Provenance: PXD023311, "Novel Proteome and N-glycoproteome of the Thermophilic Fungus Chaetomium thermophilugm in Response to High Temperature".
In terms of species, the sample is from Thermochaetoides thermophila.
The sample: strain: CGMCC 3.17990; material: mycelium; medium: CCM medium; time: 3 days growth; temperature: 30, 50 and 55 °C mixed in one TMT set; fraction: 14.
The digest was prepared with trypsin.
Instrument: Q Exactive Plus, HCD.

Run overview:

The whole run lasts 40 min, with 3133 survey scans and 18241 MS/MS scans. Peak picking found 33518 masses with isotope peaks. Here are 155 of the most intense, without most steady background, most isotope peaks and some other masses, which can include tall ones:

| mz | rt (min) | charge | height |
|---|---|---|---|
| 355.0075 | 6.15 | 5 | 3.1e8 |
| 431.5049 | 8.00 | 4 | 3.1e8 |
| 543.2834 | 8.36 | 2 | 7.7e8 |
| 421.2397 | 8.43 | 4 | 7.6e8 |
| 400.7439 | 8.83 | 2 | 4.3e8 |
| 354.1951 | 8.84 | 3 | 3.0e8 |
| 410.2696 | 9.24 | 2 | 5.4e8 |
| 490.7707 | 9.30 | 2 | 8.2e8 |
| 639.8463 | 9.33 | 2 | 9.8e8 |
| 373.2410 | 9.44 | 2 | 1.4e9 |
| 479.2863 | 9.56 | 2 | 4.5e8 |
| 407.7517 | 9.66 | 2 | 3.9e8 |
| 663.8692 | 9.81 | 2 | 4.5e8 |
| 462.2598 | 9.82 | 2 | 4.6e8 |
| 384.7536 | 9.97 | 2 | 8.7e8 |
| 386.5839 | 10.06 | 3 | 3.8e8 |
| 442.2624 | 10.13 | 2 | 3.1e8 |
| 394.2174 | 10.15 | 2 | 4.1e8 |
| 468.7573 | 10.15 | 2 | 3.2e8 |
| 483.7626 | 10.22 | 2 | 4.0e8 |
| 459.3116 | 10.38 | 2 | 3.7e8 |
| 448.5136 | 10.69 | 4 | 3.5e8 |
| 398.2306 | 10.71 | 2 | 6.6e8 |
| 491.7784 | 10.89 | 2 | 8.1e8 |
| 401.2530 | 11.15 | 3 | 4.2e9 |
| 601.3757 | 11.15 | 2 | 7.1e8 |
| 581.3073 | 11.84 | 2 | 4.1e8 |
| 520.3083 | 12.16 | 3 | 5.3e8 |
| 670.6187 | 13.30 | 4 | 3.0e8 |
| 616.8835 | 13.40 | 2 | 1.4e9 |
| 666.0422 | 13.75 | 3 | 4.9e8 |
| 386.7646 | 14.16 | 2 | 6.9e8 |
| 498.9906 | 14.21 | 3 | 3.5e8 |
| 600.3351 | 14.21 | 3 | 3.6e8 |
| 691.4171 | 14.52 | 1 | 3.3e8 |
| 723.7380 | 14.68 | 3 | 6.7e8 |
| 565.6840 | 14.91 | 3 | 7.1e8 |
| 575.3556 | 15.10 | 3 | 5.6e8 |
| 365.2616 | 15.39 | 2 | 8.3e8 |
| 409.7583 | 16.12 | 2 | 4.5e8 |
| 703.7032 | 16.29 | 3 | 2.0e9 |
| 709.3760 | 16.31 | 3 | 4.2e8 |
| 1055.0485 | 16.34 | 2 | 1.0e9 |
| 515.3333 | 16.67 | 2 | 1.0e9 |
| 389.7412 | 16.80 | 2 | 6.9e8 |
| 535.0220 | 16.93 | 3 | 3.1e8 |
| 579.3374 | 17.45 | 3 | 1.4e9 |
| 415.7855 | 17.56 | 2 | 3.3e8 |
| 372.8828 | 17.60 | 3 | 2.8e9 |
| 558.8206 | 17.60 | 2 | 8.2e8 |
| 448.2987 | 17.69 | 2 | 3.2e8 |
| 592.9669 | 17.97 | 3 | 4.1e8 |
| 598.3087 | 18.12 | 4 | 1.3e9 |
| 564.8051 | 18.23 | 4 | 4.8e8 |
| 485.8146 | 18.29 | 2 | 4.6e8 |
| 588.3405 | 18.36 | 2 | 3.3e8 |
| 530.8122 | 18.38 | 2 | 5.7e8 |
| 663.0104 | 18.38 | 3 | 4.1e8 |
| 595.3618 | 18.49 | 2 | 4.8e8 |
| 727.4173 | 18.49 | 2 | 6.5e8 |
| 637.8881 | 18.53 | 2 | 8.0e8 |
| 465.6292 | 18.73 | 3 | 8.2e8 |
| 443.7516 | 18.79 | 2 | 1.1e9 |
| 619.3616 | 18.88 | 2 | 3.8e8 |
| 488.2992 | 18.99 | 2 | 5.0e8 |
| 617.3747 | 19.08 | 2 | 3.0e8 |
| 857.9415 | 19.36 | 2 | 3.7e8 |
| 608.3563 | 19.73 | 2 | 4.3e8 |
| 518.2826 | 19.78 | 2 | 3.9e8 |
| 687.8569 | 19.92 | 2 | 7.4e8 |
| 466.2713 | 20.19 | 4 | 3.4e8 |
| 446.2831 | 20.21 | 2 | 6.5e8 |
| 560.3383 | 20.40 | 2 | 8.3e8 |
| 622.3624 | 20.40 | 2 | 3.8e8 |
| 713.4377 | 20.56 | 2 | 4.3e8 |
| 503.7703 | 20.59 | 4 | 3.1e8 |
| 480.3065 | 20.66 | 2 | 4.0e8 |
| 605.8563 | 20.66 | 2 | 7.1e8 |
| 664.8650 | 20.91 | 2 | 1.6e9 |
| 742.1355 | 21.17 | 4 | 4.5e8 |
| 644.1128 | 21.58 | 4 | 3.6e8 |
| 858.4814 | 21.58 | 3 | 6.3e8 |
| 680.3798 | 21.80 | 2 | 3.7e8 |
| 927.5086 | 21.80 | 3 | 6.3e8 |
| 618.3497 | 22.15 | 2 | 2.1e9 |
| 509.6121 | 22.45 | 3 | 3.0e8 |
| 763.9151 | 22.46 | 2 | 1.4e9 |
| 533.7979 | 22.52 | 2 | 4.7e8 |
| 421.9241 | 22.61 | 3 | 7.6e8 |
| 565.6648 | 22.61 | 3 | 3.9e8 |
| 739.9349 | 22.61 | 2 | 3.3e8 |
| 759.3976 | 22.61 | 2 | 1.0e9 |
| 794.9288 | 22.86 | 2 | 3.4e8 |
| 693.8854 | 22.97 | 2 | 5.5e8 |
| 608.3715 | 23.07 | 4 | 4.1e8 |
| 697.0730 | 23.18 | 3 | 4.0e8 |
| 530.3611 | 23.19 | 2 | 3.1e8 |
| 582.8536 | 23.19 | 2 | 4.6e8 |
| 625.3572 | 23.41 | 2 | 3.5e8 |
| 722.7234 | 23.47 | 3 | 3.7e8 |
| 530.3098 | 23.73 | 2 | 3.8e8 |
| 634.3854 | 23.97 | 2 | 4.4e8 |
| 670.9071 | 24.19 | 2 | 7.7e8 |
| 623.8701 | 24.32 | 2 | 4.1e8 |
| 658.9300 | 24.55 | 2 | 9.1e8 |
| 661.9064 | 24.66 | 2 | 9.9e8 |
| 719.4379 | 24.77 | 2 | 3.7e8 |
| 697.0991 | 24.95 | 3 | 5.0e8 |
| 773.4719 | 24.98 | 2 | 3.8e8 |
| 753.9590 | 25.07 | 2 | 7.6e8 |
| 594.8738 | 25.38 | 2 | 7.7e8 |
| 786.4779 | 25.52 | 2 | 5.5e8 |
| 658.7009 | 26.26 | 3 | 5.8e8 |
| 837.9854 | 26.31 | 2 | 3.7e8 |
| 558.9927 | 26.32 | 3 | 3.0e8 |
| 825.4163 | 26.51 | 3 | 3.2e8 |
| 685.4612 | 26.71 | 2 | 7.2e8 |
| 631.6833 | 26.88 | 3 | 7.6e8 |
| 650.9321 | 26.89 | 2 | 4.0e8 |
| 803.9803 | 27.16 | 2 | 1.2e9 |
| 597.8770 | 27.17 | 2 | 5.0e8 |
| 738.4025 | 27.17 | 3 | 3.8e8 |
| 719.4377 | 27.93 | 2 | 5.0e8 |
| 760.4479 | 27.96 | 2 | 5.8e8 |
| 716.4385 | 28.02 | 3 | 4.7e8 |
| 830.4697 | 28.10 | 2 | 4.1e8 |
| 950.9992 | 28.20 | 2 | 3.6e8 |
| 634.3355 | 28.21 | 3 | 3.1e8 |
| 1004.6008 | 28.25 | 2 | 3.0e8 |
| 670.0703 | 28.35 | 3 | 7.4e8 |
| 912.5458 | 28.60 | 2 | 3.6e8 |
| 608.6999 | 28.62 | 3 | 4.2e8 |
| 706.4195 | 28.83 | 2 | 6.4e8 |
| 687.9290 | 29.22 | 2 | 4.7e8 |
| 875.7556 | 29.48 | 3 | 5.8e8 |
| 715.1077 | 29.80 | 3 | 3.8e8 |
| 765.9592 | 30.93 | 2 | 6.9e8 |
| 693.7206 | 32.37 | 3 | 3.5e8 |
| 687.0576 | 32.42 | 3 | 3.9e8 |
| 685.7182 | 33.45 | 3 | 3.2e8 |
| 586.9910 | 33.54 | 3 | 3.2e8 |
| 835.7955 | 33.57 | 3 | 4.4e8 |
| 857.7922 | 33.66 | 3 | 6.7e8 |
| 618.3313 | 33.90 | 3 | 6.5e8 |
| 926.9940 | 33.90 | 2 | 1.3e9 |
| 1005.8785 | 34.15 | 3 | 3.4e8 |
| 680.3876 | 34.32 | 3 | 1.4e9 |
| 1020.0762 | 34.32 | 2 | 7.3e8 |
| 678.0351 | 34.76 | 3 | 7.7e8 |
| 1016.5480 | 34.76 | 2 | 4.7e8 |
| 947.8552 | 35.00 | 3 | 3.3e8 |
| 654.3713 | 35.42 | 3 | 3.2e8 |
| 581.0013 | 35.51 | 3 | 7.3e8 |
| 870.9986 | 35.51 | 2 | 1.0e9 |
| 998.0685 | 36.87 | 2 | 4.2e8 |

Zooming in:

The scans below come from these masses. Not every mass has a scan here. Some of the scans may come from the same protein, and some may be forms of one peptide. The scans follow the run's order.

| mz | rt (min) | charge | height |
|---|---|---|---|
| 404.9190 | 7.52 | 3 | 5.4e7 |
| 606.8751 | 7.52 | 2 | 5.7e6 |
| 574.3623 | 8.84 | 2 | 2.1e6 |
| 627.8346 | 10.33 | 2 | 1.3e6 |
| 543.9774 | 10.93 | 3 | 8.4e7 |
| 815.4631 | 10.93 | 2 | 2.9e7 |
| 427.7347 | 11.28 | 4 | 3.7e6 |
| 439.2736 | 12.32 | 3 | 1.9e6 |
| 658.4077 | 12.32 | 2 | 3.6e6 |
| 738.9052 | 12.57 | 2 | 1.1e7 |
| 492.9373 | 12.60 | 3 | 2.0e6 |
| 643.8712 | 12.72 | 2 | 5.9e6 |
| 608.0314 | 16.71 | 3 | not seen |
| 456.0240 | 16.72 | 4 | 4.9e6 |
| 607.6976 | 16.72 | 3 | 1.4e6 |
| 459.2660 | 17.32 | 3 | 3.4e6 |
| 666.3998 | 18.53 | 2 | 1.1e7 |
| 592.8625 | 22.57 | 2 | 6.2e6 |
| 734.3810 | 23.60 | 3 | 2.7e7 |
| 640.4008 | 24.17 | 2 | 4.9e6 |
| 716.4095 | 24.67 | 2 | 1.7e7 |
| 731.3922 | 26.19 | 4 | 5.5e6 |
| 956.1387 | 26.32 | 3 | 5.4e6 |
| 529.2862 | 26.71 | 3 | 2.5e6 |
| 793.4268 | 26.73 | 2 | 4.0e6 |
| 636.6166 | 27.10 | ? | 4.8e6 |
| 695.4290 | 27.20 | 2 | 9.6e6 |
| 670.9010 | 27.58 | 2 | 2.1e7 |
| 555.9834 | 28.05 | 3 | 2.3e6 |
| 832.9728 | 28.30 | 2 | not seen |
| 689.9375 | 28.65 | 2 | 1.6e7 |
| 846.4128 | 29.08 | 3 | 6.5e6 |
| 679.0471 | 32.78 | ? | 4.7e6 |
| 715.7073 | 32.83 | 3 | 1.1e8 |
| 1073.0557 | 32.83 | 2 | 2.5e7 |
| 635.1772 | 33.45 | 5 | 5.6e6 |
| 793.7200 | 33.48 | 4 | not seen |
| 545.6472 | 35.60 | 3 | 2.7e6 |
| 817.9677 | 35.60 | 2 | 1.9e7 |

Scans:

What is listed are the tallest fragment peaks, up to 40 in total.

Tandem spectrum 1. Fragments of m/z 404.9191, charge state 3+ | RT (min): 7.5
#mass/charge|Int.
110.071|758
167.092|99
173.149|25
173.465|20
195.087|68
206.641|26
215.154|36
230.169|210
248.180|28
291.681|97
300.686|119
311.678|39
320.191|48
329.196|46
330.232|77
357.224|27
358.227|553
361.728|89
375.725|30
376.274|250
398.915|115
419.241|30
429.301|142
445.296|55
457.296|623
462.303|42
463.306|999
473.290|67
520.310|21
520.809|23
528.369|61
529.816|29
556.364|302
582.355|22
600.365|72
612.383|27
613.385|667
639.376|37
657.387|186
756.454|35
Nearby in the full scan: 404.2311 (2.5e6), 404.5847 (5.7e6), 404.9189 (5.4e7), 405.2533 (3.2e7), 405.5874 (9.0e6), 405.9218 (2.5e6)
Fragment annotation: y1 376.274; y2 463.306; y3 600.365; y3^2 300.686; y4 657.387; y4^2 329.196; y5 756.454; b1 358.227; b2 457.296; b3 556.364; b4 613.385; b5^2 375.725; b6^2 419.241; y2-H2O 445.296; y3-H2O 582.355; y3-H2O^2 291.681; y4-H2O 639.376; y4-H2O^2 320.191; a1 330.232; a2 429.301; a3 528.369; prec-H2O^3 398.915; internal GH-CO 167.092; internal GH 195.087; immonium H 110.071; intact tag 230.169
Top hit: [TMT6plex]-QVVGHSK[TMT6plex]
Confidence: confident
Other possibilities: none found

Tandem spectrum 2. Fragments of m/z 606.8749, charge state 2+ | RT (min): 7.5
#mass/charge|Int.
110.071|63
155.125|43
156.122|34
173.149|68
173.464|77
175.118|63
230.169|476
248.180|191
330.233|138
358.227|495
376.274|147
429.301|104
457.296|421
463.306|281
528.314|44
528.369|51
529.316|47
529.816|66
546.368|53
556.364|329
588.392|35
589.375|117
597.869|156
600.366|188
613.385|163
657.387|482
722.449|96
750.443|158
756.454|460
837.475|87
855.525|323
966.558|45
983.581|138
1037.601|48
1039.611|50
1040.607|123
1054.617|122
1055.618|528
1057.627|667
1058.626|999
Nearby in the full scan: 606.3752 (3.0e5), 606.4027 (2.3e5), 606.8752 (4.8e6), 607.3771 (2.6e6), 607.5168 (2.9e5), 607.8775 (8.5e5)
The same neutral mass as scan 1, in a different charge state and at about the same time. Recurring here: that scan's b2, b3, b4, y1, y2, y3, y4 and y5.
Fragment annotation: y1 376.274; y2 463.306; y3 600.366; y4 657.387; y5 756.454; y6 855.525; b1 358.227; b2 457.296; b3 556.364; b4 613.385; b5 750.443; b6 837.475; a1 330.233; a2 429.301; a3 528.369; a5 722.449; prec-H2O^2 597.869; immonium H 110.071; intact tag 230.169
Top hit: [TMT6plex]-QVVGHSK[TMT6plex]
Confidence: confident
Other possibilities: none found

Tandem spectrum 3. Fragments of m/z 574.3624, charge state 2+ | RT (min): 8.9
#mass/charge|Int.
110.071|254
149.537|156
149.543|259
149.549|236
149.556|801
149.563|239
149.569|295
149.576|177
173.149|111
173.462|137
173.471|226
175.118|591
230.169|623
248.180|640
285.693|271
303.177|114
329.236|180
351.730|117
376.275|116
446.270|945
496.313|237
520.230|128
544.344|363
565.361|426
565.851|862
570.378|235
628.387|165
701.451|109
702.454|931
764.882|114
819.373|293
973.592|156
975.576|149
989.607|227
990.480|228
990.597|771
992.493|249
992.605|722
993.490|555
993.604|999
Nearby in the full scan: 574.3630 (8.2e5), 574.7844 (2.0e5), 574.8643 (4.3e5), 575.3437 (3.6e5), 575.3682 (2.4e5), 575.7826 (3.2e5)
Fragment annotation: none
Top hit: unassigned

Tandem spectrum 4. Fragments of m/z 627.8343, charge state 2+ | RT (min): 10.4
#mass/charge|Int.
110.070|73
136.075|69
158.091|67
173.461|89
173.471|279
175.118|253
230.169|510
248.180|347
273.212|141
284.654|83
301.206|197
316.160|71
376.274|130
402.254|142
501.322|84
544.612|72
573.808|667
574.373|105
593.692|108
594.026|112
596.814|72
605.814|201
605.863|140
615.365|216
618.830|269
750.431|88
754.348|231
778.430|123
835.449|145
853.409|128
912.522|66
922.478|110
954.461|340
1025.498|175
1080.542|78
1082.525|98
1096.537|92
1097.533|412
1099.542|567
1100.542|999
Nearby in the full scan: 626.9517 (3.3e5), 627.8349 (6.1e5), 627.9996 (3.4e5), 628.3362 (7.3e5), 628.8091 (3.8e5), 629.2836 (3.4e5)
Fragment annotation: y1 175.118; y8 754.348; y9 853.409; y10 954.461; b1 301.206; b2 402.254; b3 501.322; b5 615.365; b6 778.430; b7 835.449; b8 922.478; b10 1080.542; y1-NH3 158.091; y3-NH3 316.160; a1 273.212; a6 750.431; prec-H2O^2 618.830; immonium Y 136.075; intact tag 230.169
Top hit: [TMT6plex]-ATVGGYGSGTR
Confidence: confident
Other possibilities: none found

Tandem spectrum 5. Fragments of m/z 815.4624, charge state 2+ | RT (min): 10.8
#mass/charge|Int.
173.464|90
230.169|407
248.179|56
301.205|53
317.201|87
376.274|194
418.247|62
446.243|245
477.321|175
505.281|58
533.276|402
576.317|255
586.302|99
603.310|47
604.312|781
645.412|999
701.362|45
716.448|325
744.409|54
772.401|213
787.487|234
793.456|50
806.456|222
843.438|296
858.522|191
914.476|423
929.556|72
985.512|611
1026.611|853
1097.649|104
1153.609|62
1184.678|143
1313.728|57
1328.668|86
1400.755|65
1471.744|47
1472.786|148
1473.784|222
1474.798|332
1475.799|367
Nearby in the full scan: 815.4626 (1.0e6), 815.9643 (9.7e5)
Fragment annotation: y1 376.274; y2 477.321; y4 645.412; y5 716.448; y6 787.487; y7 858.522; y8 929.556; y9 1026.611; y10 1097.649; y11 1184.678; y12 1313.728; b1 317.201; b2 446.243; b3 533.276; b4 604.312; b5 701.362; b6 772.401; b7 843.438; b8 914.476; b9 985.512; b11 1153.609; b4-H2O 586.302; a2 418.247; a3 505.281; a4 576.317; a6 744.409; prec-H2O^2 806.456; intact tag 230.169
Top hit: [TMT6plex]-SESAPAAAAPATK[TMT6plex]
Confidence: confident
Other possibilities: none found

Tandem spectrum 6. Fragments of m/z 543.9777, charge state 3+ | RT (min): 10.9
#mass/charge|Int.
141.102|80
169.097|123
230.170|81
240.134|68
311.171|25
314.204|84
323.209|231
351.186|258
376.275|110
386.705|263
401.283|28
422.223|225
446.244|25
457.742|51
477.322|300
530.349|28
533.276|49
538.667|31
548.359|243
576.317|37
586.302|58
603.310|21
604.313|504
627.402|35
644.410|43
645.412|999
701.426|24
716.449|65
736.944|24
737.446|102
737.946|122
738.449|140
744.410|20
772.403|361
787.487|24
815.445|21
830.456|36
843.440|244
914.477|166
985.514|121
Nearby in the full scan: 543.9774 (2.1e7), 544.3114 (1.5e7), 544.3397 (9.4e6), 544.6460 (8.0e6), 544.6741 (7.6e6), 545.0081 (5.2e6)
Same neutral mass as scan 5, in a different charge state and at about the same time. The peaks in common include scan 5's b7, b8, b9, y1, y2, y4, y5 and y6.
Fragment annotation: y1 376.275; y2 477.322; y3 548.359; y4 645.412; y4^2 323.209; y5 716.449; y6 787.487; b2 446.244; b3 533.276; b4 604.313; b6 772.403; b7 843.440; b8 914.477; b9 985.514; y3-H2O 530.349; y4-H2O 627.402; y4-H2O^2 314.204; b4-H2O 586.302; a4 576.317; a6 744.410; a7 815.445; internal AP-CO 141.102; internal AP 169.097; internal APA 240.134; internal APAA 311.171; intact tag 230.170
Top hit: [TMT6plex]-SESAPAAAAPATK[TMT6plex]
Confidence: confident
Other possibilities: none found

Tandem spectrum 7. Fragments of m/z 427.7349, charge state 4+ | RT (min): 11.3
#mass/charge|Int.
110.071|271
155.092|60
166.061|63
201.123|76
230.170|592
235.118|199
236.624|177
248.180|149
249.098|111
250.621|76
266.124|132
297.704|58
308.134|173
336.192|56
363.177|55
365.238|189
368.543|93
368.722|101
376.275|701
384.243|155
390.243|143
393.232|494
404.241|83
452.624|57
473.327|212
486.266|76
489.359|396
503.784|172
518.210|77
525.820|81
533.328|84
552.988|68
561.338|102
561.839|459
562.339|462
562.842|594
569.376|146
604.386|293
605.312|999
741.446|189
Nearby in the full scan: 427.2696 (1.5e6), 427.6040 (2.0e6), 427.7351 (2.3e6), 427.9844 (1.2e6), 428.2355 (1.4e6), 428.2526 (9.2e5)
Fragment annotation: y1 376.275; y2 489.359; y3 604.386; y4 741.446; y6^2 503.784; y6^3 336.192; y7^3 368.543; b1 393.232; b3 605.312; a1 365.238; internal PH 235.118; internal HQ 266.124; internal PHQ 363.177; internal HQHD 518.210; immonium H 110.071; intact tag 230.170
Top hit: [TMT6plex]-YPDPHQHDLK[TMT6plex]
Confidence: confident
Other possibilities: none found

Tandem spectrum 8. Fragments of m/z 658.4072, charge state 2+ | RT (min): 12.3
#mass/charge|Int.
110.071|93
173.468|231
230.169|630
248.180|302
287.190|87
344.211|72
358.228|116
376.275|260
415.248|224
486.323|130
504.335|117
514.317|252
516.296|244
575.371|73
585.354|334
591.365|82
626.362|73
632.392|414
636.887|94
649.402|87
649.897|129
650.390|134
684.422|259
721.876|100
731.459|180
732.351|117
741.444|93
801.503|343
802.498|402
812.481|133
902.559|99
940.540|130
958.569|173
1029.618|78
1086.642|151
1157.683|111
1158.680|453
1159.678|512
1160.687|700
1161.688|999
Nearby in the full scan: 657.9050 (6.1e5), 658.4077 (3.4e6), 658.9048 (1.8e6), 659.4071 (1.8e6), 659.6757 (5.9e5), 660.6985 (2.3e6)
Fragment annotation: y1 376.275; y2 504.335; y3 575.371; y4 632.392; y5 731.459; y6 802.498; y9 1029.618; b1 287.190; b2 358.228; b3 415.248; b4 514.317; b5 585.354; b6 684.422; b7 741.444; b8 812.481; b9 940.540; y2-H2O 486.323; prec-H2O^2 649.402; prec-NH3^2 649.897; intact tag 230.169
Top hit: [TMT6plex]-GAGVAVGAQK[TMT6plex]
Confidence: confident
Other possibilities: none found

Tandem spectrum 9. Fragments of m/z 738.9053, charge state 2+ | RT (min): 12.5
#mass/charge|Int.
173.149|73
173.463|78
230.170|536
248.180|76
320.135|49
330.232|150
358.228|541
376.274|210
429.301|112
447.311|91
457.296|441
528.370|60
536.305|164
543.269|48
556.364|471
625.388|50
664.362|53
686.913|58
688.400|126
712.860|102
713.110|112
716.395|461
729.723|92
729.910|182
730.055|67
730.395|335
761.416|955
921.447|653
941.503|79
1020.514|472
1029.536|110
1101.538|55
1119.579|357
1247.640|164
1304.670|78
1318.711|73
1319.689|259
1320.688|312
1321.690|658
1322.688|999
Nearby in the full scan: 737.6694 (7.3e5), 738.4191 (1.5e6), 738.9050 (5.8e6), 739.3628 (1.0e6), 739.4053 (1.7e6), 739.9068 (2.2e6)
Fragment annotation: y1 376.274; y2 536.305; y3 664.362; y4 761.416; y5 921.447; y6 1020.514; y7 1119.579; b1 358.228; b2 457.296; b3 556.364; b4 716.395; b6 941.503; b7 1101.538; a1 330.232; a2 429.301; a3 528.370; a4 688.400; prec-NH3^2 730.395; intact tag 230.170
Top hit: [TMT6plex]-QVVC[Carbamidomethyl]PQC[Carbamidomethyl]K[TMT6plex]
Confidence: confident
Other possibilities: none found

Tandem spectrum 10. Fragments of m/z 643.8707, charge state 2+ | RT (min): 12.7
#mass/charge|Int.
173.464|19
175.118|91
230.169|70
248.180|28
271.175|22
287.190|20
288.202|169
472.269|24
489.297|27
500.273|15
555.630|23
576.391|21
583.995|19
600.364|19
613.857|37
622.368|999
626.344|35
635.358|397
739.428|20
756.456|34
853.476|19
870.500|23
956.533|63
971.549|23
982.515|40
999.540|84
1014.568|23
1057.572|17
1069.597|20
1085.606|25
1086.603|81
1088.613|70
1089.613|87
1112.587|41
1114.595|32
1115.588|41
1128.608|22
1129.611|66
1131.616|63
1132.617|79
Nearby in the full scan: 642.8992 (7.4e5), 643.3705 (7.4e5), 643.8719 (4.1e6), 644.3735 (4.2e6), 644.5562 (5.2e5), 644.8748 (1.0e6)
Fragment annotation: y1 175.118; y2 288.202; b2 472.269; b7 999.540; y2-NH3 271.175; b7-NH3 982.515; prec-NH3^2 635.358; intact tag 230.169
Top hit: [TMT6plex]-NQGEVIELR
Confidence: possible
Other possibilities: none found

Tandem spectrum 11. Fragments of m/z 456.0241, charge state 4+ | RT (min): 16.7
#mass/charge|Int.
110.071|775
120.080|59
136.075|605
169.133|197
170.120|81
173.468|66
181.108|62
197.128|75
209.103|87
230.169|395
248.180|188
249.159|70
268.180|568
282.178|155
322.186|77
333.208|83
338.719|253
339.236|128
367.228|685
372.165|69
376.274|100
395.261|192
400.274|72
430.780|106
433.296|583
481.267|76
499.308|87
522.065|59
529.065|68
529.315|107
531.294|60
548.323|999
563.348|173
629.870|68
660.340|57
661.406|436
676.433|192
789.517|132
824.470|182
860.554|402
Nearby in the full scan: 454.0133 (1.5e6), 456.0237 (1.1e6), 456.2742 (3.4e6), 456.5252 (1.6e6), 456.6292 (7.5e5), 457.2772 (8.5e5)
Fragment annotation: y1 376.274; y2 433.296; y3 548.323; y4 661.406; y5 824.470; y6^2 481.267; y9^2 629.870; b1 367.228; b3 563.348; b3^2 282.178; b4 676.433; b4^2 338.719; b5 789.517; b5^2 395.261; b6 860.554; b6^2 430.780; b7^2 499.308; b7^3 333.208; y3-NH3 531.294; a1 339.236; internal PV-CO 169.133; internal AH-CO 181.108; internal PV 197.128; internal AH 209.103; internal IAH 322.186; internal AHY 372.165; immonium H 110.071; immonium Y 136.075; intact tag 230.169
Top hit: [TMT6plex]-HPVIIAHYIN[Deamidated]GK[TMT6plex]
Confidence: confident
Other possibilities: none found

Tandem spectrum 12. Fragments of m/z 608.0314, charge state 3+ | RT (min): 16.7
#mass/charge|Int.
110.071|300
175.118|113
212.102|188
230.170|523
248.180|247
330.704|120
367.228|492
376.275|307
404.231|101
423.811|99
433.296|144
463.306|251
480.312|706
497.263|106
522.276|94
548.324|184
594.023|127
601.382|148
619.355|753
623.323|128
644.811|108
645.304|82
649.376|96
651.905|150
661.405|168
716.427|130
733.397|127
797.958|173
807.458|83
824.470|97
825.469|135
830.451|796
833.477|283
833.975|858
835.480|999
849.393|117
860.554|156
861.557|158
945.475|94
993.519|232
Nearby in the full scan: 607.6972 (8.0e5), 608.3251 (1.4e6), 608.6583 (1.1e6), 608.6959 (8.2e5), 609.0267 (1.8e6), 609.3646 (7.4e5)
Fragment annotation: y1 376.275; y2 433.296; y3 548.324; y4 661.405; y5 824.470; b1 367.228; b6 860.554; immonium H 110.071; intact tag 230.170; y5 isotope 825.469; b6 isotope 861.557
Top hit: [TMT6plex]-HPVIIAHYIN[Deamidated]GK[TMT6plex] with an M+1 precursor
Confidence: unlikely
Other possibilities: none found

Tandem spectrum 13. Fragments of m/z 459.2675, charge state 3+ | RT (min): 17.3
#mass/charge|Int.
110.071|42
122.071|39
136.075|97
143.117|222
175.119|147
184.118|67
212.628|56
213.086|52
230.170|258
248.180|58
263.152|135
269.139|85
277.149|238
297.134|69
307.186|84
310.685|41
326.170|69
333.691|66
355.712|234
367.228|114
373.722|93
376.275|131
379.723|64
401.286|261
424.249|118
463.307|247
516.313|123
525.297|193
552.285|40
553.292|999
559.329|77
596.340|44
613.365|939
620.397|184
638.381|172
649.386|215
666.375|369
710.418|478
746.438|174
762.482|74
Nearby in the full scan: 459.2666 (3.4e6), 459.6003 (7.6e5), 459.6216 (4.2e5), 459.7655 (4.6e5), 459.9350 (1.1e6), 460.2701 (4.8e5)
Fragment annotation: y1 175.119; y3 401.286; y4 516.313; y5 613.365; y5^2 307.186; y6 710.418; y6^2 355.712; b1 367.228; b1^2 184.118; b2 424.249; b2^2 212.628; b3 553.292; b3^2 277.149; b4 666.375; b4^2 333.691; y5-NH3 596.340; a3 525.297; a4 638.381; internal PD 213.086; internal PDI 326.170; immonium H 110.071; intact tag 230.170
Top hit: [TMT6plex]-HGELPPDILR
Confidence: confident
Other possibilities: none found

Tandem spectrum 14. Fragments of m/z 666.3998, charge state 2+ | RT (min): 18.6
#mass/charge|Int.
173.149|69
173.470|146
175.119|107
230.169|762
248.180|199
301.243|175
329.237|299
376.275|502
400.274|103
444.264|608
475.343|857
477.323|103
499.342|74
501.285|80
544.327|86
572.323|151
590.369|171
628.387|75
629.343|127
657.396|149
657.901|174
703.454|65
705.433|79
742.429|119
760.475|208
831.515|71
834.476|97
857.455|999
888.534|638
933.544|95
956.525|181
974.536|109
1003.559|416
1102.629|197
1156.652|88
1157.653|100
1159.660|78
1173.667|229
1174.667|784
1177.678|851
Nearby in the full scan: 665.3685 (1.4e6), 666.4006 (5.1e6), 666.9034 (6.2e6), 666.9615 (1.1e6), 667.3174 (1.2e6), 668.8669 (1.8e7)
Fragment annotation: y1 376.275; y2 475.343; y3 590.369; y4 703.454; y5 760.475; y6 831.515; y7 888.534; y8 1003.559; b1 329.237; b2 444.264; b3 501.285; b4 572.323; b5 629.343; b6 742.429; b7 857.455; b8 956.525; a1 301.243; a4 544.327; prec-H2O^2 657.396; intact tag 230.169; prec-H2O^2 isotope 657.901
Top hit: [TMT6plex]-VDGAGLDVK[TMT6plex]
Confidence: confident
Other possibilities: none found

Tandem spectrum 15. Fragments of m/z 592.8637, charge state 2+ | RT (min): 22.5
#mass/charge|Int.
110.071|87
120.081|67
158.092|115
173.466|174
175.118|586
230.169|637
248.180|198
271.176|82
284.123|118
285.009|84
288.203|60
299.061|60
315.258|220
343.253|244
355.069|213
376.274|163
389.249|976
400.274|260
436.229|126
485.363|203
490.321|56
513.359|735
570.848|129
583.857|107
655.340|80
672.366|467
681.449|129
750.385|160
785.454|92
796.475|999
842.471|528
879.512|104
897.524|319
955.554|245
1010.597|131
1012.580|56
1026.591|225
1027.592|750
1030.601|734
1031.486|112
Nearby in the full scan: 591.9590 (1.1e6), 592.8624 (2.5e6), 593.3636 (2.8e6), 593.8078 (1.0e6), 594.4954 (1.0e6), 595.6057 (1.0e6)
Fragment annotation: y1 175.118; y2 288.203; y3 389.249; y6 672.366; y7 785.454; y8 842.471; b1 343.253; b2 400.274; b3 513.359; b5 681.449; b6 796.475; b7 897.524; b8 1010.597; y1-NH3 158.092; y2-NH3 271.176; y6-NH3 655.340; b7-H2O 879.512; a1 315.258; a3 485.363; prec-H2O^2 583.857; internal PAD 284.123; intact tag 230.169
Top hit: [TMT6plex]-LGLPADTLR
Confidence: confident
Other possibilities: none found

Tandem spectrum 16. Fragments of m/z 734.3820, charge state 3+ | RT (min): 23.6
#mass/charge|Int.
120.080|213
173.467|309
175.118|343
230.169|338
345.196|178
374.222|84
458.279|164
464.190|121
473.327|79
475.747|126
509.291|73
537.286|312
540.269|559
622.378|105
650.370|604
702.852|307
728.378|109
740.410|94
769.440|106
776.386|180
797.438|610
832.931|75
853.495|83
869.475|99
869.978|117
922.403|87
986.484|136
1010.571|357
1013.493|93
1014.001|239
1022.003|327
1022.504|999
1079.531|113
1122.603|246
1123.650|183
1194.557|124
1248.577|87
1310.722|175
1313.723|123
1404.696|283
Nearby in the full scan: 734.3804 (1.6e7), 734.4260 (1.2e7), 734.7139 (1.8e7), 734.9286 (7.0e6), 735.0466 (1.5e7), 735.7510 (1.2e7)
Fragment annotation: y1 175.118; y3 464.190; y5^2 475.747; y6 1079.531; y6^2 540.269; y7 1194.557; y9 1404.696; y9^2 702.852; y10^2 776.386; y11^2 832.931; b2 374.222; b3 537.286; b4 650.370; b5 797.438; b8 1122.603; b11^2 869.475; b13^2 1014.001; a3 509.291; a4 622.378; a5 769.440; prec-H2O^3 728.378; immonium F 120.080; intact tag 230.169; b11^2 isotope 869.978
Top hit: [TMT6plex]-GSYLFPIDEK[TMT6plex]EC[Carbamidomethyl]ER
Confidence: confident
Other possibilities: none found
Probably mixed in: [TMT6plex]-DLPANLLQAQR/2 at m/z 734.42, with b2 458.279; b5 740.410; b6 853.495; y9 1010.571; y10 1123.650

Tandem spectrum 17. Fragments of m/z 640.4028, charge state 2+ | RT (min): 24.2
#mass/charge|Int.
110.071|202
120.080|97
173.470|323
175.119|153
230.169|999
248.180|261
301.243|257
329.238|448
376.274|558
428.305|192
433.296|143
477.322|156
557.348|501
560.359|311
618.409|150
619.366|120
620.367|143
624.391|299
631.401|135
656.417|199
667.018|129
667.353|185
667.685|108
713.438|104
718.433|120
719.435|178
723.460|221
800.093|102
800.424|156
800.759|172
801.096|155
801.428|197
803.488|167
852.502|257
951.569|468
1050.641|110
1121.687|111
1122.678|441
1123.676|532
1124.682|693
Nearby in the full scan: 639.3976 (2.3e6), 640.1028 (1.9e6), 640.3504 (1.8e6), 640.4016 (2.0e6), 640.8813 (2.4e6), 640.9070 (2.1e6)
Fragment annotation: y1 376.274; y2 477.322; y3 624.391; y4 723.460; y5 852.502; y6 951.569; b1 329.238; b2 428.305; b3 557.348; b4 656.417; b5 803.488; a1 301.243; prec-H2O^2 631.401; immonium F 120.080; intact tag 230.169
Top hit: [TMT6plex]-VVEVFTK[TMT6plex]
Confidence: confident
Other possibilities: none found

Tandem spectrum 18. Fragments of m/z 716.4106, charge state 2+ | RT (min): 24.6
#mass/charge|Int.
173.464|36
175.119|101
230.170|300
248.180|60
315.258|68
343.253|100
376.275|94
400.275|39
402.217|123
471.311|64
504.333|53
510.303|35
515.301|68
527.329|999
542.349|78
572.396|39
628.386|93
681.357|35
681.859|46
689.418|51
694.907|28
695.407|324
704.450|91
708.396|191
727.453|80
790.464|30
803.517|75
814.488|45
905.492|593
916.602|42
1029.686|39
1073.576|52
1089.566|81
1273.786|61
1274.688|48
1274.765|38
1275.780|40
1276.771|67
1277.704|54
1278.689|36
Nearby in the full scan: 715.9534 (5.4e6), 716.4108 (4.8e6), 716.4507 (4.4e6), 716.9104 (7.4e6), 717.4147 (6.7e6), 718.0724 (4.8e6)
Fragment annotation: y1 175.119; y5 527.329; y11 1089.566; b1 343.253; b2 400.275; b3 471.311; b4 542.349; b5 689.418; b6 790.464; b7 905.492; b9 1073.576; y5-NH3 510.303; a1 315.258; intact tag 230.170
Top hit: [TMT6plex]-LGAAFTDPAIAR
Confidence: confident
Other possibilities: none found

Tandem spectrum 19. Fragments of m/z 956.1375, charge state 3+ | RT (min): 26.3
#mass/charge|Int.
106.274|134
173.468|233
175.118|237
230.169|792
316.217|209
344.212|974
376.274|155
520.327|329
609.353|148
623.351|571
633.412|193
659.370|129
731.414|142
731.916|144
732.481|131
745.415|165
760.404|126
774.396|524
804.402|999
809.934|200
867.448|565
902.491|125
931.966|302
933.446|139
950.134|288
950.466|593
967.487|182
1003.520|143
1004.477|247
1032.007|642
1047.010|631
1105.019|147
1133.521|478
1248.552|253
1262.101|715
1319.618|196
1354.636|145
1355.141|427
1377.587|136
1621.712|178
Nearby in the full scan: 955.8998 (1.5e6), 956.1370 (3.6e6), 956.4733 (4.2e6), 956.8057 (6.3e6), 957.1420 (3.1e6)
Fragment annotation: y1 175.118; y7 804.402; y8 933.446; y9 1004.477; y10 1133.521; y11 1248.552; y12 1377.587; y14 1621.712; y16^2 1047.010; y20^2 1262.101; b1 344.212; b4 659.370; b5 774.396; b7^2 623.351; b9^2 745.415; b10^2 809.934; b11^2 867.448; b12^2 931.966; b13^2 967.487; b14^2 1032.007; a1 316.217; prec-H2O^3 950.134; prec-NH3^3 950.466; internal PFADK[TMT6plex]N 902.491; intact tag 230.169
Top hit: [TMT6plex]-NPFADK[TMT6plex]NPFEDEAEPSNLSMR
Confidence: confident
Other possibilities: none found

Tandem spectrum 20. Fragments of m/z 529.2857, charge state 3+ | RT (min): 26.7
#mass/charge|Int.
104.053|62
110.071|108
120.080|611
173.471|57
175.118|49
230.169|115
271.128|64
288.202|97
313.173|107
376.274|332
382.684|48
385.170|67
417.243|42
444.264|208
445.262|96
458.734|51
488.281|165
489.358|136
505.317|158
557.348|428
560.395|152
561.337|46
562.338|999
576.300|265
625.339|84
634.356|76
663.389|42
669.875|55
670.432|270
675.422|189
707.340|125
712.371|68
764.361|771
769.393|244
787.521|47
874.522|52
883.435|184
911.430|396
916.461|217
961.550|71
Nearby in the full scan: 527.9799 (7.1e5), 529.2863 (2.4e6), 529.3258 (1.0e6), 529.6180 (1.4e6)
Fragment annotation: y1 376.274; y2 505.317; y3 562.338; y4 675.422; b3 445.262; b4 576.300; b5 707.340; b6 764.361; b7 911.430; a7 883.435; immonium M 104.053; immonium F 120.080; intact tag 230.169
Top hit: [TMT6plex]-SAGMMGFIGEK[TMT6plex]
Confidence: confident
Other possibilities: none found
Probably mixed in: [TMT6plex]-VDLIFGSHAELR/3 at m/z 529.30, with y1 175.118; y2 288.202; y3 417.243; b2 444.264; y4 488.281; b3 557.348; y5 625.339; b4 670.432; y6 712.371; y7 769.393; b6 874.522; y8 916.461; b7 961.550

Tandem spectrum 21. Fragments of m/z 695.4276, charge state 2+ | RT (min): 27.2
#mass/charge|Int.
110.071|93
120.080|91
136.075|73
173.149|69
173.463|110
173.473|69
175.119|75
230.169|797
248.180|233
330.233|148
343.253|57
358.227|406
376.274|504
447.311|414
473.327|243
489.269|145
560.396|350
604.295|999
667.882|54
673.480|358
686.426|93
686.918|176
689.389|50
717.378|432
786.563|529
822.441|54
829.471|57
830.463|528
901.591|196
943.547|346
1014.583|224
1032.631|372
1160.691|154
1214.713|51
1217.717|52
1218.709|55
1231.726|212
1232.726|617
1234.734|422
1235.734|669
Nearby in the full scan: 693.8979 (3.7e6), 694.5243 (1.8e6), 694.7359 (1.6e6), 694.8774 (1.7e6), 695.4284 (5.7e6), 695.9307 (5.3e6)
Fragment annotation: y1 376.274; y2 447.311; y3 560.396; y4 673.480; y5 786.563; y6 901.591; y7 1032.631; b1 358.227; b2 489.269; b3 604.295; b4 717.378; b5 830.463; b6 943.547; b7 1014.583; a1 330.233; a4 689.389; prec-H2O^2 686.426; prec-NH3^2 686.918; intact tag 230.169
Top hit: [TMT6plex]-QMDILLAK[TMT6plex]
Confidence: confident
Other possibilities: none found

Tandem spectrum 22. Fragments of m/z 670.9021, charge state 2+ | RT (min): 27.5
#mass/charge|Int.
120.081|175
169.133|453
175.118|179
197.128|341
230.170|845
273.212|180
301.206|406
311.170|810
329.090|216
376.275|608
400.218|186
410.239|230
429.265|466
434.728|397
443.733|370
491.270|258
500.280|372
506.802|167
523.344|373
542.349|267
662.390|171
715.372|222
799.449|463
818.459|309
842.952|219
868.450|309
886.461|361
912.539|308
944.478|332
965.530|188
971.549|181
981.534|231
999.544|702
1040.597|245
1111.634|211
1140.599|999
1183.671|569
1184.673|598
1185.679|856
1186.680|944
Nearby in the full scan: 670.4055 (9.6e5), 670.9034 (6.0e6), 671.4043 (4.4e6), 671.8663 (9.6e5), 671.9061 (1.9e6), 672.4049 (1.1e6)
Fragment annotation: y1 376.275; y2 523.344; y4 799.449; y5 912.539; y6 1040.597; b1 301.206; b2 429.265; b3 542.349; b5 818.459; b6 965.530; a1 273.212; prec-NH3^2 662.390; immonium F 120.081; intact tag 230.170
Top hit: [TMT6plex]-AQLEFFK[TMT6plex]
Confidence: confident
Other possibilities: none found

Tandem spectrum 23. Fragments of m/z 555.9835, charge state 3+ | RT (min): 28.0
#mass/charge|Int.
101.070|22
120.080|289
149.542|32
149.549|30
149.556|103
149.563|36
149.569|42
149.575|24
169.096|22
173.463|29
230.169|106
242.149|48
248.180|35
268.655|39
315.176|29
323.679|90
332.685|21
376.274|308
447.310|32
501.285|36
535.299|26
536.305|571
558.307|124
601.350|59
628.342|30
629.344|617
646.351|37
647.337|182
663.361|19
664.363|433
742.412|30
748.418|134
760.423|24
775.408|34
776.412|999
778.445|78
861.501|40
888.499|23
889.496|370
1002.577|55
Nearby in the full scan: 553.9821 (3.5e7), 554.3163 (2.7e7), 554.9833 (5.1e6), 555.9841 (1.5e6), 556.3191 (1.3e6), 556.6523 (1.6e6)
Fragment annotation: y1 376.274; y2 536.305; y2^2 268.655; y3 664.363; y3^2 332.685; b3 501.285; b4 558.307; b5 629.344; b6 776.412; b7 889.496; b8 1002.577; y3-H2O 646.351; y3-NH3 647.337; y4-NH3 760.423; a5 601.350; a6 748.418; a7 861.501; internal LQ 242.149; immonium Q 101.070; immonium F 120.080; intact tag 230.169
Top hit: [TMT6plex]-N[Deamidated]GVGAFILQC[Carbamidomethyl]K[TMT6plex]
Confidence: confident
Other possibilities: none found

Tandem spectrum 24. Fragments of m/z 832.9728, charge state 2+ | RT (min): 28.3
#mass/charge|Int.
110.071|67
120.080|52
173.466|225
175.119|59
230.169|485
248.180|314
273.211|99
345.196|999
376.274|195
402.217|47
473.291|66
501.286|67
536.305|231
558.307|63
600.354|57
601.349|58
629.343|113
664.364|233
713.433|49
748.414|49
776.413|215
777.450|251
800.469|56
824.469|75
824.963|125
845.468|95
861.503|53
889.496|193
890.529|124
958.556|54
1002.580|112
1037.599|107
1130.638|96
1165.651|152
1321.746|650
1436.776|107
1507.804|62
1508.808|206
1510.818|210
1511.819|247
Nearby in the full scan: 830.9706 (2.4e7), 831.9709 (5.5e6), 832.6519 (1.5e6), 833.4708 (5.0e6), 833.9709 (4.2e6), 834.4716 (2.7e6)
Relative to scan 23, this peptide measures about 1.00 Da lighter. The peaks in common include that scan's y1, y2 and y3.
Fragment annotation: y1 376.274; y2 536.305; y3 664.364; y4 777.450; y5 890.529; y6 1037.599; y8 1165.651; y10 1321.746; prec-NH3^2 824.469; immonium F 120.080; intact tag 230.169
Top hit: [TMT6plex]-NGVGAFILQC[Carbamidomethyl]K[TMT6plex]
Confidence: probable
Other possibilities: none found

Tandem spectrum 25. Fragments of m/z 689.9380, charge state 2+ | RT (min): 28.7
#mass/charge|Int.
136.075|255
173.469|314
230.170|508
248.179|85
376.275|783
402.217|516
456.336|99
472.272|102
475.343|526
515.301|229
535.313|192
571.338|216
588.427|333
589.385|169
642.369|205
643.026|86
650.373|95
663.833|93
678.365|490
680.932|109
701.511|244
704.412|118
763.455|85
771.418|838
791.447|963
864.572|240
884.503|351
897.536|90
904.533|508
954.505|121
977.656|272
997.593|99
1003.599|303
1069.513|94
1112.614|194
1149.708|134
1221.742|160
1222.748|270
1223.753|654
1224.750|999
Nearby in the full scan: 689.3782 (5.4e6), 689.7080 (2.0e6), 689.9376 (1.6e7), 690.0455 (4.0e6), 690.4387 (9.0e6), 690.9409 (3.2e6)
Fragment annotation: y1 376.275; y2 475.343; y3 588.427; y4 701.511; y5 864.572; y6 977.656; b2 402.217; b3 515.301; b4 678.365; b5 791.447; b6 904.533; b7 1003.599; a4 650.373; a5 763.455; prec-H2O^2 680.932; immonium Y 136.075; intact tag 230.170
Top hit: [TMT6plex]-GDLYLIVK[TMT6plex]
Confidence: confident
Other possibilities: none found

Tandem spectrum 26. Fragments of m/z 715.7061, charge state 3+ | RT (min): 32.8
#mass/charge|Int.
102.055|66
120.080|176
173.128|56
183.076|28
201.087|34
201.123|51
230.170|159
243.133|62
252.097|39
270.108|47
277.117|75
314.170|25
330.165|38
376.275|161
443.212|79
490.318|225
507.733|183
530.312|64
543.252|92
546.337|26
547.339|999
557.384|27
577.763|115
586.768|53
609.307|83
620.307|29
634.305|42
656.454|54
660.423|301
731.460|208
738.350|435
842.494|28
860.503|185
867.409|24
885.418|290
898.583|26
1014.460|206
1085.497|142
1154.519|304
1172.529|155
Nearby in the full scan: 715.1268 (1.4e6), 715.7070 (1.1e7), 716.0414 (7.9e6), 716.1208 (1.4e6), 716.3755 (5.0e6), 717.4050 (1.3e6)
Fragment annotation: y1 376.275; y2 490.318; y3 547.339; y4 660.423; y5 731.460; y6 860.503; b3 609.307; b4 738.350; b5 885.418; b6 1014.460; b7 1085.497; b8 1172.529; y3-NH3 530.312; y6-H2O 842.494; b5-H2O 867.409; b8-H2O 1154.519; internal SI-CO 173.128; internal EA-H2O 183.076; internal EA 201.087; internal SI 201.123; internal IE 243.133; internal EF 277.117; internal IEA 314.170; internal SIE 330.165; immonium E 102.055; immonium F 120.080; intact tag 230.170
Top hit: [TMT6plex]-SYEEFEASIEALGNK[TMT6plex]
Confidence: confident
Other possibilities: none found

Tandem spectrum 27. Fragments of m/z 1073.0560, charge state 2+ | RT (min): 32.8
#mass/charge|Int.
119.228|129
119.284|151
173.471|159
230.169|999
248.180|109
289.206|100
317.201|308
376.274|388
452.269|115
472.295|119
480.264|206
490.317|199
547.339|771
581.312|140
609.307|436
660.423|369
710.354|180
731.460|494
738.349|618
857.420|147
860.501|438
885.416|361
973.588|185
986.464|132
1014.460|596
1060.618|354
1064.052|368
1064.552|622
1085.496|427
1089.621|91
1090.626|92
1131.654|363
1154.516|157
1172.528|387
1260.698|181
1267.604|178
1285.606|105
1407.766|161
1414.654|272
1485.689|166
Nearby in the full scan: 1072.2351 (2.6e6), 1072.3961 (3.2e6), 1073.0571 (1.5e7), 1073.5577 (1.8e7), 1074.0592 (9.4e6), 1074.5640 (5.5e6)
Same neutral mass as scan 26, at another charge and at about the same time. Shared peaks include scan 26's b7, b8, y1, y2, y3, y4, y5 and y6.
Fragment annotation: y1 376.274; y2 490.317; y3 547.339; y4 660.423; y5 731.460; y6 860.501; y7 973.588; y8 1060.618; y9 1131.654; y10 1260.698; y11 1407.766; b1 317.201; b2 480.264; b3 609.307; b4 738.349; b5 885.416; b6 1014.460; b7 1085.496; b8 1172.528; b9 1285.606; b10 1414.654; b11 1485.689; b8-H2O 1154.516; b9-H2O 1267.604; a1 289.206; a2 452.269; a3 581.312; a4 710.354; a5 857.420; a6 986.464; prec-H2O^2 1064.052; prec-NH3^2 1064.552; intact tag 230.169
Top hit: [TMT6plex]-SYEEFEASIEALGNK[TMT6plex]
Confidence: confident
Other possibilities: none found

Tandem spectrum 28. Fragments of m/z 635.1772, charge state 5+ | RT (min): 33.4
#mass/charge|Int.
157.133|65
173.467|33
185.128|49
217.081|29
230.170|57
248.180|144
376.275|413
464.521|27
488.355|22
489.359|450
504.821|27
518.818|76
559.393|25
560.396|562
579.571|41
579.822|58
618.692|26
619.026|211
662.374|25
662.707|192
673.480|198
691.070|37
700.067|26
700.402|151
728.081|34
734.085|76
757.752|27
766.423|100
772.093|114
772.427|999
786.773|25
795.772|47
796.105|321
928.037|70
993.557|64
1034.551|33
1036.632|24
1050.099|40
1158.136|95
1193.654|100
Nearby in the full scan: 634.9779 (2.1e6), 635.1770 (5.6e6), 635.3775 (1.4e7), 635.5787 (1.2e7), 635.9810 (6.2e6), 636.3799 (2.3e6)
Fragment annotation: y1 376.275; y2 489.359; y3 560.396; y4 673.480; b12^2 928.037; b12^3 619.026; b13^2 993.557; b13^3 662.707; b14^2 1050.099; b14^3 700.402; b15^3 734.085; b16^2 1158.136; b16^3 772.427; b17^2 1193.654; b17^3 796.105; internal AI-CO 157.133; internal AI 185.128; intact tag 230.170
Top hit: TK[TMT6plex]K[TMT6plex]TPNHPTYLDMITDAIIALK[TMT6plex]
Confidence: probable
Other possibilities: none found

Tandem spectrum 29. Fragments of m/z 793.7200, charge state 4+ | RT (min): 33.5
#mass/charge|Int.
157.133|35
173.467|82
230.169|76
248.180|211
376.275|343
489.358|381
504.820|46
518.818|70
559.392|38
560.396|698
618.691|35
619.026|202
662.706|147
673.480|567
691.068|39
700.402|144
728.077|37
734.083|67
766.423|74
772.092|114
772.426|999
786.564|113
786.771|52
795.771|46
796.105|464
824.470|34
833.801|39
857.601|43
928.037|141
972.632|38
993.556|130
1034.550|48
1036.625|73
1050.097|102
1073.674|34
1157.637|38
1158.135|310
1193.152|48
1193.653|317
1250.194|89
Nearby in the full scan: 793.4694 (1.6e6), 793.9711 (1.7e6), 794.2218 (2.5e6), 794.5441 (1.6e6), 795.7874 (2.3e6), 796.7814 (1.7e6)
The same neutral mass as scan 28, in a different charge state and at about the same time. The peaks in common include that scan's b16^2, b16^3, b17^2, b17^3, y1, y2, y3 and y4.
Fragment annotation: y1 376.275; y2 489.358; y3 560.396; y4 673.480; y5 786.564; y6 857.601; y7 972.632; y8 1073.674; b12^2 928.037; b12^3 619.026; b13^2 993.556; b13^3 662.706; b14^2 1050.097; b14^3 700.402; b15^3 734.083; b16^2 1158.135; b16^3 772.426; b17^2 1193.653; b17^3 796.105; b18^2 1250.194; b18^3 833.801; intact tag 230.169
Top hit: TK[TMT6plex]K[TMT6plex]TPNHPTYLDMITDAIIALK[TMT6plex]
Confidence: probable
Other possibilities: none found

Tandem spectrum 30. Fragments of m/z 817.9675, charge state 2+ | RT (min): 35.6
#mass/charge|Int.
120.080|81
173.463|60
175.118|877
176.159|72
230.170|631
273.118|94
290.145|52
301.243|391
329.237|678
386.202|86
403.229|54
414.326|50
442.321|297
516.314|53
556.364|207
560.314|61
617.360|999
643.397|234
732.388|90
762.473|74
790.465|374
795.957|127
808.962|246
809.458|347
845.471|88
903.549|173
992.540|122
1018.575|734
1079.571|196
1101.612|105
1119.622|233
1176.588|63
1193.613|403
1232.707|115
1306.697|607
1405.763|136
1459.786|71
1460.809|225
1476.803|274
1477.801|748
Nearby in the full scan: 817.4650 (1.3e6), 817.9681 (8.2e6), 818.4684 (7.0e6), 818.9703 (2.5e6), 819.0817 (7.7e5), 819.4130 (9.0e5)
Fragment annotation: y1 175.118; y2 290.145; y3 403.229; y4 516.314; y5 617.360; y6 732.388; y7 845.471; y8 992.540; y9 1079.571; y10 1193.613; y11 1306.697; b1 329.237; b2 442.321; b3 556.364; b4 643.397; b5 790.465; b6 903.549; b7 1018.575; b8 1119.622; b9 1232.707; b11 1460.809; y2-NH3 273.118; y3-NH3 386.202; y10-NH3 1176.588; b8-H2O 1101.612; a1 301.243; a2 414.326; a5 762.473; prec-H2O^2 808.962; prec-NH3^2 809.458; immonium F 120.080; intact tag 230.170
Top hit: [TMT6plex]-VINSFIDTIIDR
Confidence: confident
Other possibilities: none found

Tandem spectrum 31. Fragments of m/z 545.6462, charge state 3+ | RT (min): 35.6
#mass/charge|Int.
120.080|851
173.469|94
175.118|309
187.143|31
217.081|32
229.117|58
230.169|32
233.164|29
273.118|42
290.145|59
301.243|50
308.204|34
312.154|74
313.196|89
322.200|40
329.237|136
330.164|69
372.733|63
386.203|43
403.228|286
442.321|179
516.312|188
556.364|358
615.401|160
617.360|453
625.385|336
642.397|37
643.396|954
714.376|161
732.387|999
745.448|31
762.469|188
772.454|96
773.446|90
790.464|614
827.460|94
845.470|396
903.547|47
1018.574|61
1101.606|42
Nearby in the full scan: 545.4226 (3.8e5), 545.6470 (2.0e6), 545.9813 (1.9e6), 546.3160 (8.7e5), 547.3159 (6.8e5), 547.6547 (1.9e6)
The same neutral mass as scan 30, at another charge and at about the same time. Recurring here: that scan's b7, y1, y2, y3, y4, y5, y6 and y7.
Fragment annotation: y1 175.118; y2 290.145; y3 403.228; y4 516.312; y5 617.360; y6 732.387; y7 845.470; b1 329.237; b2 442.321; b3 556.364; b4 643.396; b5 790.464; b6 903.547; b7 1018.574; y2-NH3 273.118; y3-NH3 386.203; y6-H2O 714.376; y7-H2O 827.460; b4-H2O 625.385; b5-H2O 772.454; b8-H2O 1101.606; a1 301.243; a4 615.401; a5 762.469; internal DT 217.081; internal ID 229.117; internal IDT-H2O 312.154; internal IDT 330.164; immonium F 120.080; intact tag 230.169
Top hit: [TMT6plex]-VINSFIDTIIDR
Confidence: confident
Other possibilities: none found

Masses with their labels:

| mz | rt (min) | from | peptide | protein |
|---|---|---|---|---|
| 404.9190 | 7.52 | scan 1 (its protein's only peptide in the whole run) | [TMT6plex]-QVVGHSK[TMT6plex] | 40S ribosomal protein S25 (G0S1Y9) (rests on one peptide) |
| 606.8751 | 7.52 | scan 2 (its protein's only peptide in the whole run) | [TMT6plex]-QVVGHSK[TMT6plex] | 40S ribosomal protein S25 (G0S1Y9) (rests on one peptide) |
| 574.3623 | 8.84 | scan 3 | unassigned | - |
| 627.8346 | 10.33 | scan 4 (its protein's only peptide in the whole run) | [TMT6plex]-ATVGGYGSGTR | Impact N-terminal domain-containing protein (G0SAM7) (rests on one peptide) |
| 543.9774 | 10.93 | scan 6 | [TMT6plex]-SESAPAAAAPATK[TMT6plex] | Histone H1 (G0S2F9) |
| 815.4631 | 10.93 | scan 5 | [TMT6plex]-SESAPAAAAPATK[TMT6plex] | Histone H1 (G0S2F9) |
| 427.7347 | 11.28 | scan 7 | [TMT6plex]-YPDPHQHDLK[TMT6plex] | histidinol-phosphate transaminase (G0S8M0) |
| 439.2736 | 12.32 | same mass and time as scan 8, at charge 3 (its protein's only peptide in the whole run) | [TMT6plex]-GAGVAVGAQK[TMT6plex] | UBA domain-containing protein (G0SG67) (rests on one peptide) |
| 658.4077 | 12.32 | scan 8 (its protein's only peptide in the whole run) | [TMT6plex]-GAGVAVGAQK[TMT6plex] | UBA domain-containing protein (G0SG67) (rests on one peptide) |
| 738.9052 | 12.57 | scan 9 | [TMT6plex]-QVVC[Carbamidomethyl]PQC[Carbamidomethyl]K[TMT6plex] | Uncharacterized protein (G0S6V3) |
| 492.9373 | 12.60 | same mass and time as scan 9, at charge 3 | [TMT6plex]-QVVC[Carbamidomethyl]PQC[Carbamidomethyl]K[TMT6plex] | Uncharacterized protein (G0S6V3) |
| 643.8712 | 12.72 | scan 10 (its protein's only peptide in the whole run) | [TMT6plex]-NQGEVIELR (only a guess) | WLM domain-containing protein (G0S250), if the peptide is right (rests on one peptide) |
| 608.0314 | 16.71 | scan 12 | [TMT6plex]-HPVIIAHYIN[Deamidated]GK[TMT6plex] with an M+1 precursor (only a guess) | Large ribosomal subunit protein mL43 (G0S614), if the peptide is right |
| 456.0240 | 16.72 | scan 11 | [TMT6plex]-HPVIIAHYIN[Deamidated]GK[TMT6plex] | Large ribosomal subunit protein mL43 (G0S614) |
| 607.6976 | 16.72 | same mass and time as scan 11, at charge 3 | [TMT6plex]-HPVIIAHYIN[Deamidated]GK[TMT6plex] | Large ribosomal subunit protein mL43 (G0S614) |
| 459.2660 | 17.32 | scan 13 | [TMT6plex]-HGELPPDILR | Ubiquitin-like 1-activating enzyme E1A (G0S685) |
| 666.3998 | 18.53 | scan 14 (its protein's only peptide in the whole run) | [TMT6plex]-VDGAGLDVK[TMT6plex] | Zn(2)-C6 fungal-type domain-containing protein (G0S0H3) (rests on one peptide) |
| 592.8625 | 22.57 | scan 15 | [TMT6plex]-LGLPADTLR | Ubiquitin-like 1-activating enzyme E1A (G0S685) |
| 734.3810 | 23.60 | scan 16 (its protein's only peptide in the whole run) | [TMT6plex]-GSYLFPIDEK[TMT6plex]EC[Carbamidomethyl]ER | Methyltransferase-like protein (G0SCT5) (rests on one peptide) |
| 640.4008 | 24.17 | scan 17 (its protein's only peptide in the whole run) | [TMT6plex]-VVEVFTK[TMT6plex] | Bystin-like protein (G0S5J4) (rests on one peptide) |
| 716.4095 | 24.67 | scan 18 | [TMT6plex]-LGAAFTDPAIAR | histidinol-phosphate transaminase (G0S8M0) |
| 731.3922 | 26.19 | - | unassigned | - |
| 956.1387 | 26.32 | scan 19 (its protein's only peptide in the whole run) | [TMT6plex]-NPFADK[TMT6plex]NPFEDEAEPSNLSMR | Acid phosphatase-like protein (G0S8K9) (rests on one peptide) |
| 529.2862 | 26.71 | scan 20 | [TMT6plex]-SAGMMGFIGEK[TMT6plex] | t-SNARE coiled-coil homology domain-containing protein (G0SF67) |
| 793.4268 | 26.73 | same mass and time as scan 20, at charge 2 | [TMT6plex]-SAGMMGFIGEK[TMT6plex] | t-SNARE coiled-coil homology domain-containing protein (G0SF67) |
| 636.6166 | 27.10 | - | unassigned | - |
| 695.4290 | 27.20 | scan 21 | [TMT6plex]-QMDILLAK[TMT6plex] | t-SNARE coiled-coil homology domain-containing protein (G0SF67) |
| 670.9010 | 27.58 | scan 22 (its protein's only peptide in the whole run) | [TMT6plex]-AQLEFFK[TMT6plex] | lytic cellulose monooxygenase (C4-dehydrogenating) (G0SA07) (rests on one peptide) |
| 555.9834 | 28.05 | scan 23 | [TMT6plex]-N[Deamidated]GVGAFILQC[Carbamidomethyl]K[TMT6plex] | Large ribosomal subunit protein mL43 (G0S614) |
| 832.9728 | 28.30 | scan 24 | [TMT6plex]-NGVGAFILQC[Carbamidomethyl]K[TMT6plex] | Large ribosomal subunit protein mL43 (G0S614) |
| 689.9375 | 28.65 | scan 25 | [TMT6plex]-GDLYLIVK[TMT6plex] | Uncharacterized protein (G0S6V3) |
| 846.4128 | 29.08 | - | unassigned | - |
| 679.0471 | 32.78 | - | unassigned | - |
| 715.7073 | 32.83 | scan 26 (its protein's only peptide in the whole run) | [TMT6plex]-SYEEFEASIEALGNK[TMT6plex] | Endo-chitosanase (G0S7C3) (rests on one peptide) |
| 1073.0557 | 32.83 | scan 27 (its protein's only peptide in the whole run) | [TMT6plex]-SYEEFEASIEALGNK[TMT6plex] | Endo-chitosanase (G0S7C3) (rests on one peptide) |
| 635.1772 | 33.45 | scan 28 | TK[TMT6plex]K[TMT6plex]TPNHPTYLDMITDAIIALK[TMT6plex] | Histone H1 (G0S2F9) |
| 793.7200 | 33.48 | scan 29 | TK[TMT6plex]K[TMT6plex]TPNHPTYLDMITDAIIALK[TMT6plex] | Histone H1 (G0S2F9) |
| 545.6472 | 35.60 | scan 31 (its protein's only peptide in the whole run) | [TMT6plex]-VINSFIDTIIDR | Uncharacterized protein (G0SCL9) (rests on one peptide) |
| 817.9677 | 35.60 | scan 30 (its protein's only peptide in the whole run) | [TMT6plex]-VINSFIDTIIDR | Uncharacterized protein (G0SCL9) (rests on one peptide) |

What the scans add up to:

- Scans 5, 6, 28 and 29: 2 peptides of Histone H1 (CTHT_0017090, G0S2F9, Chaetomium thermophilum). These scans cover residues 12-24 and 39-60 of its 236 residues.
- Scans 7 and 18: 2 peptides of histidinol-phosphate transaminase (CTHT_0038560, G0S8M0, Chaetomium thermophilum). These scans cover residues 72-81 and 268-279 of its 417 residues.
- Scans 9 and 25: 2 peptides of Uncharacterized protein (CTHT_0026990, G0S6V3, Chaetomium thermophilum). These scans cover residues 146-153 and 336-343 of its 422 residues.
- Scans 11, 23 and 24: 2 peptides of Large ribosomal subunit protein mL43 (CTHT_0025660, G0S614, Chaetomium thermophilum). These scans cover residues 14-24 and 69-80 of its 137 residues. Scan 12 may belong here too.
- Scans 13 and 15: 2 peptides of Ubiquitin-like 1-activating enzyme E1A (CTHT_0025850, G0S685, Chaetomium thermophilum). These scans cover residues 235-244 and 296-304 of its 385 residues.
- Scans 20 and 21: 2 peptides of t-SNARE coiled-coil homology domain-containing protein (CTHT_0060980, G0SF67, Chaetomium thermophilum). These scans cover residues 239-249 and 383-390 of its 391 residues.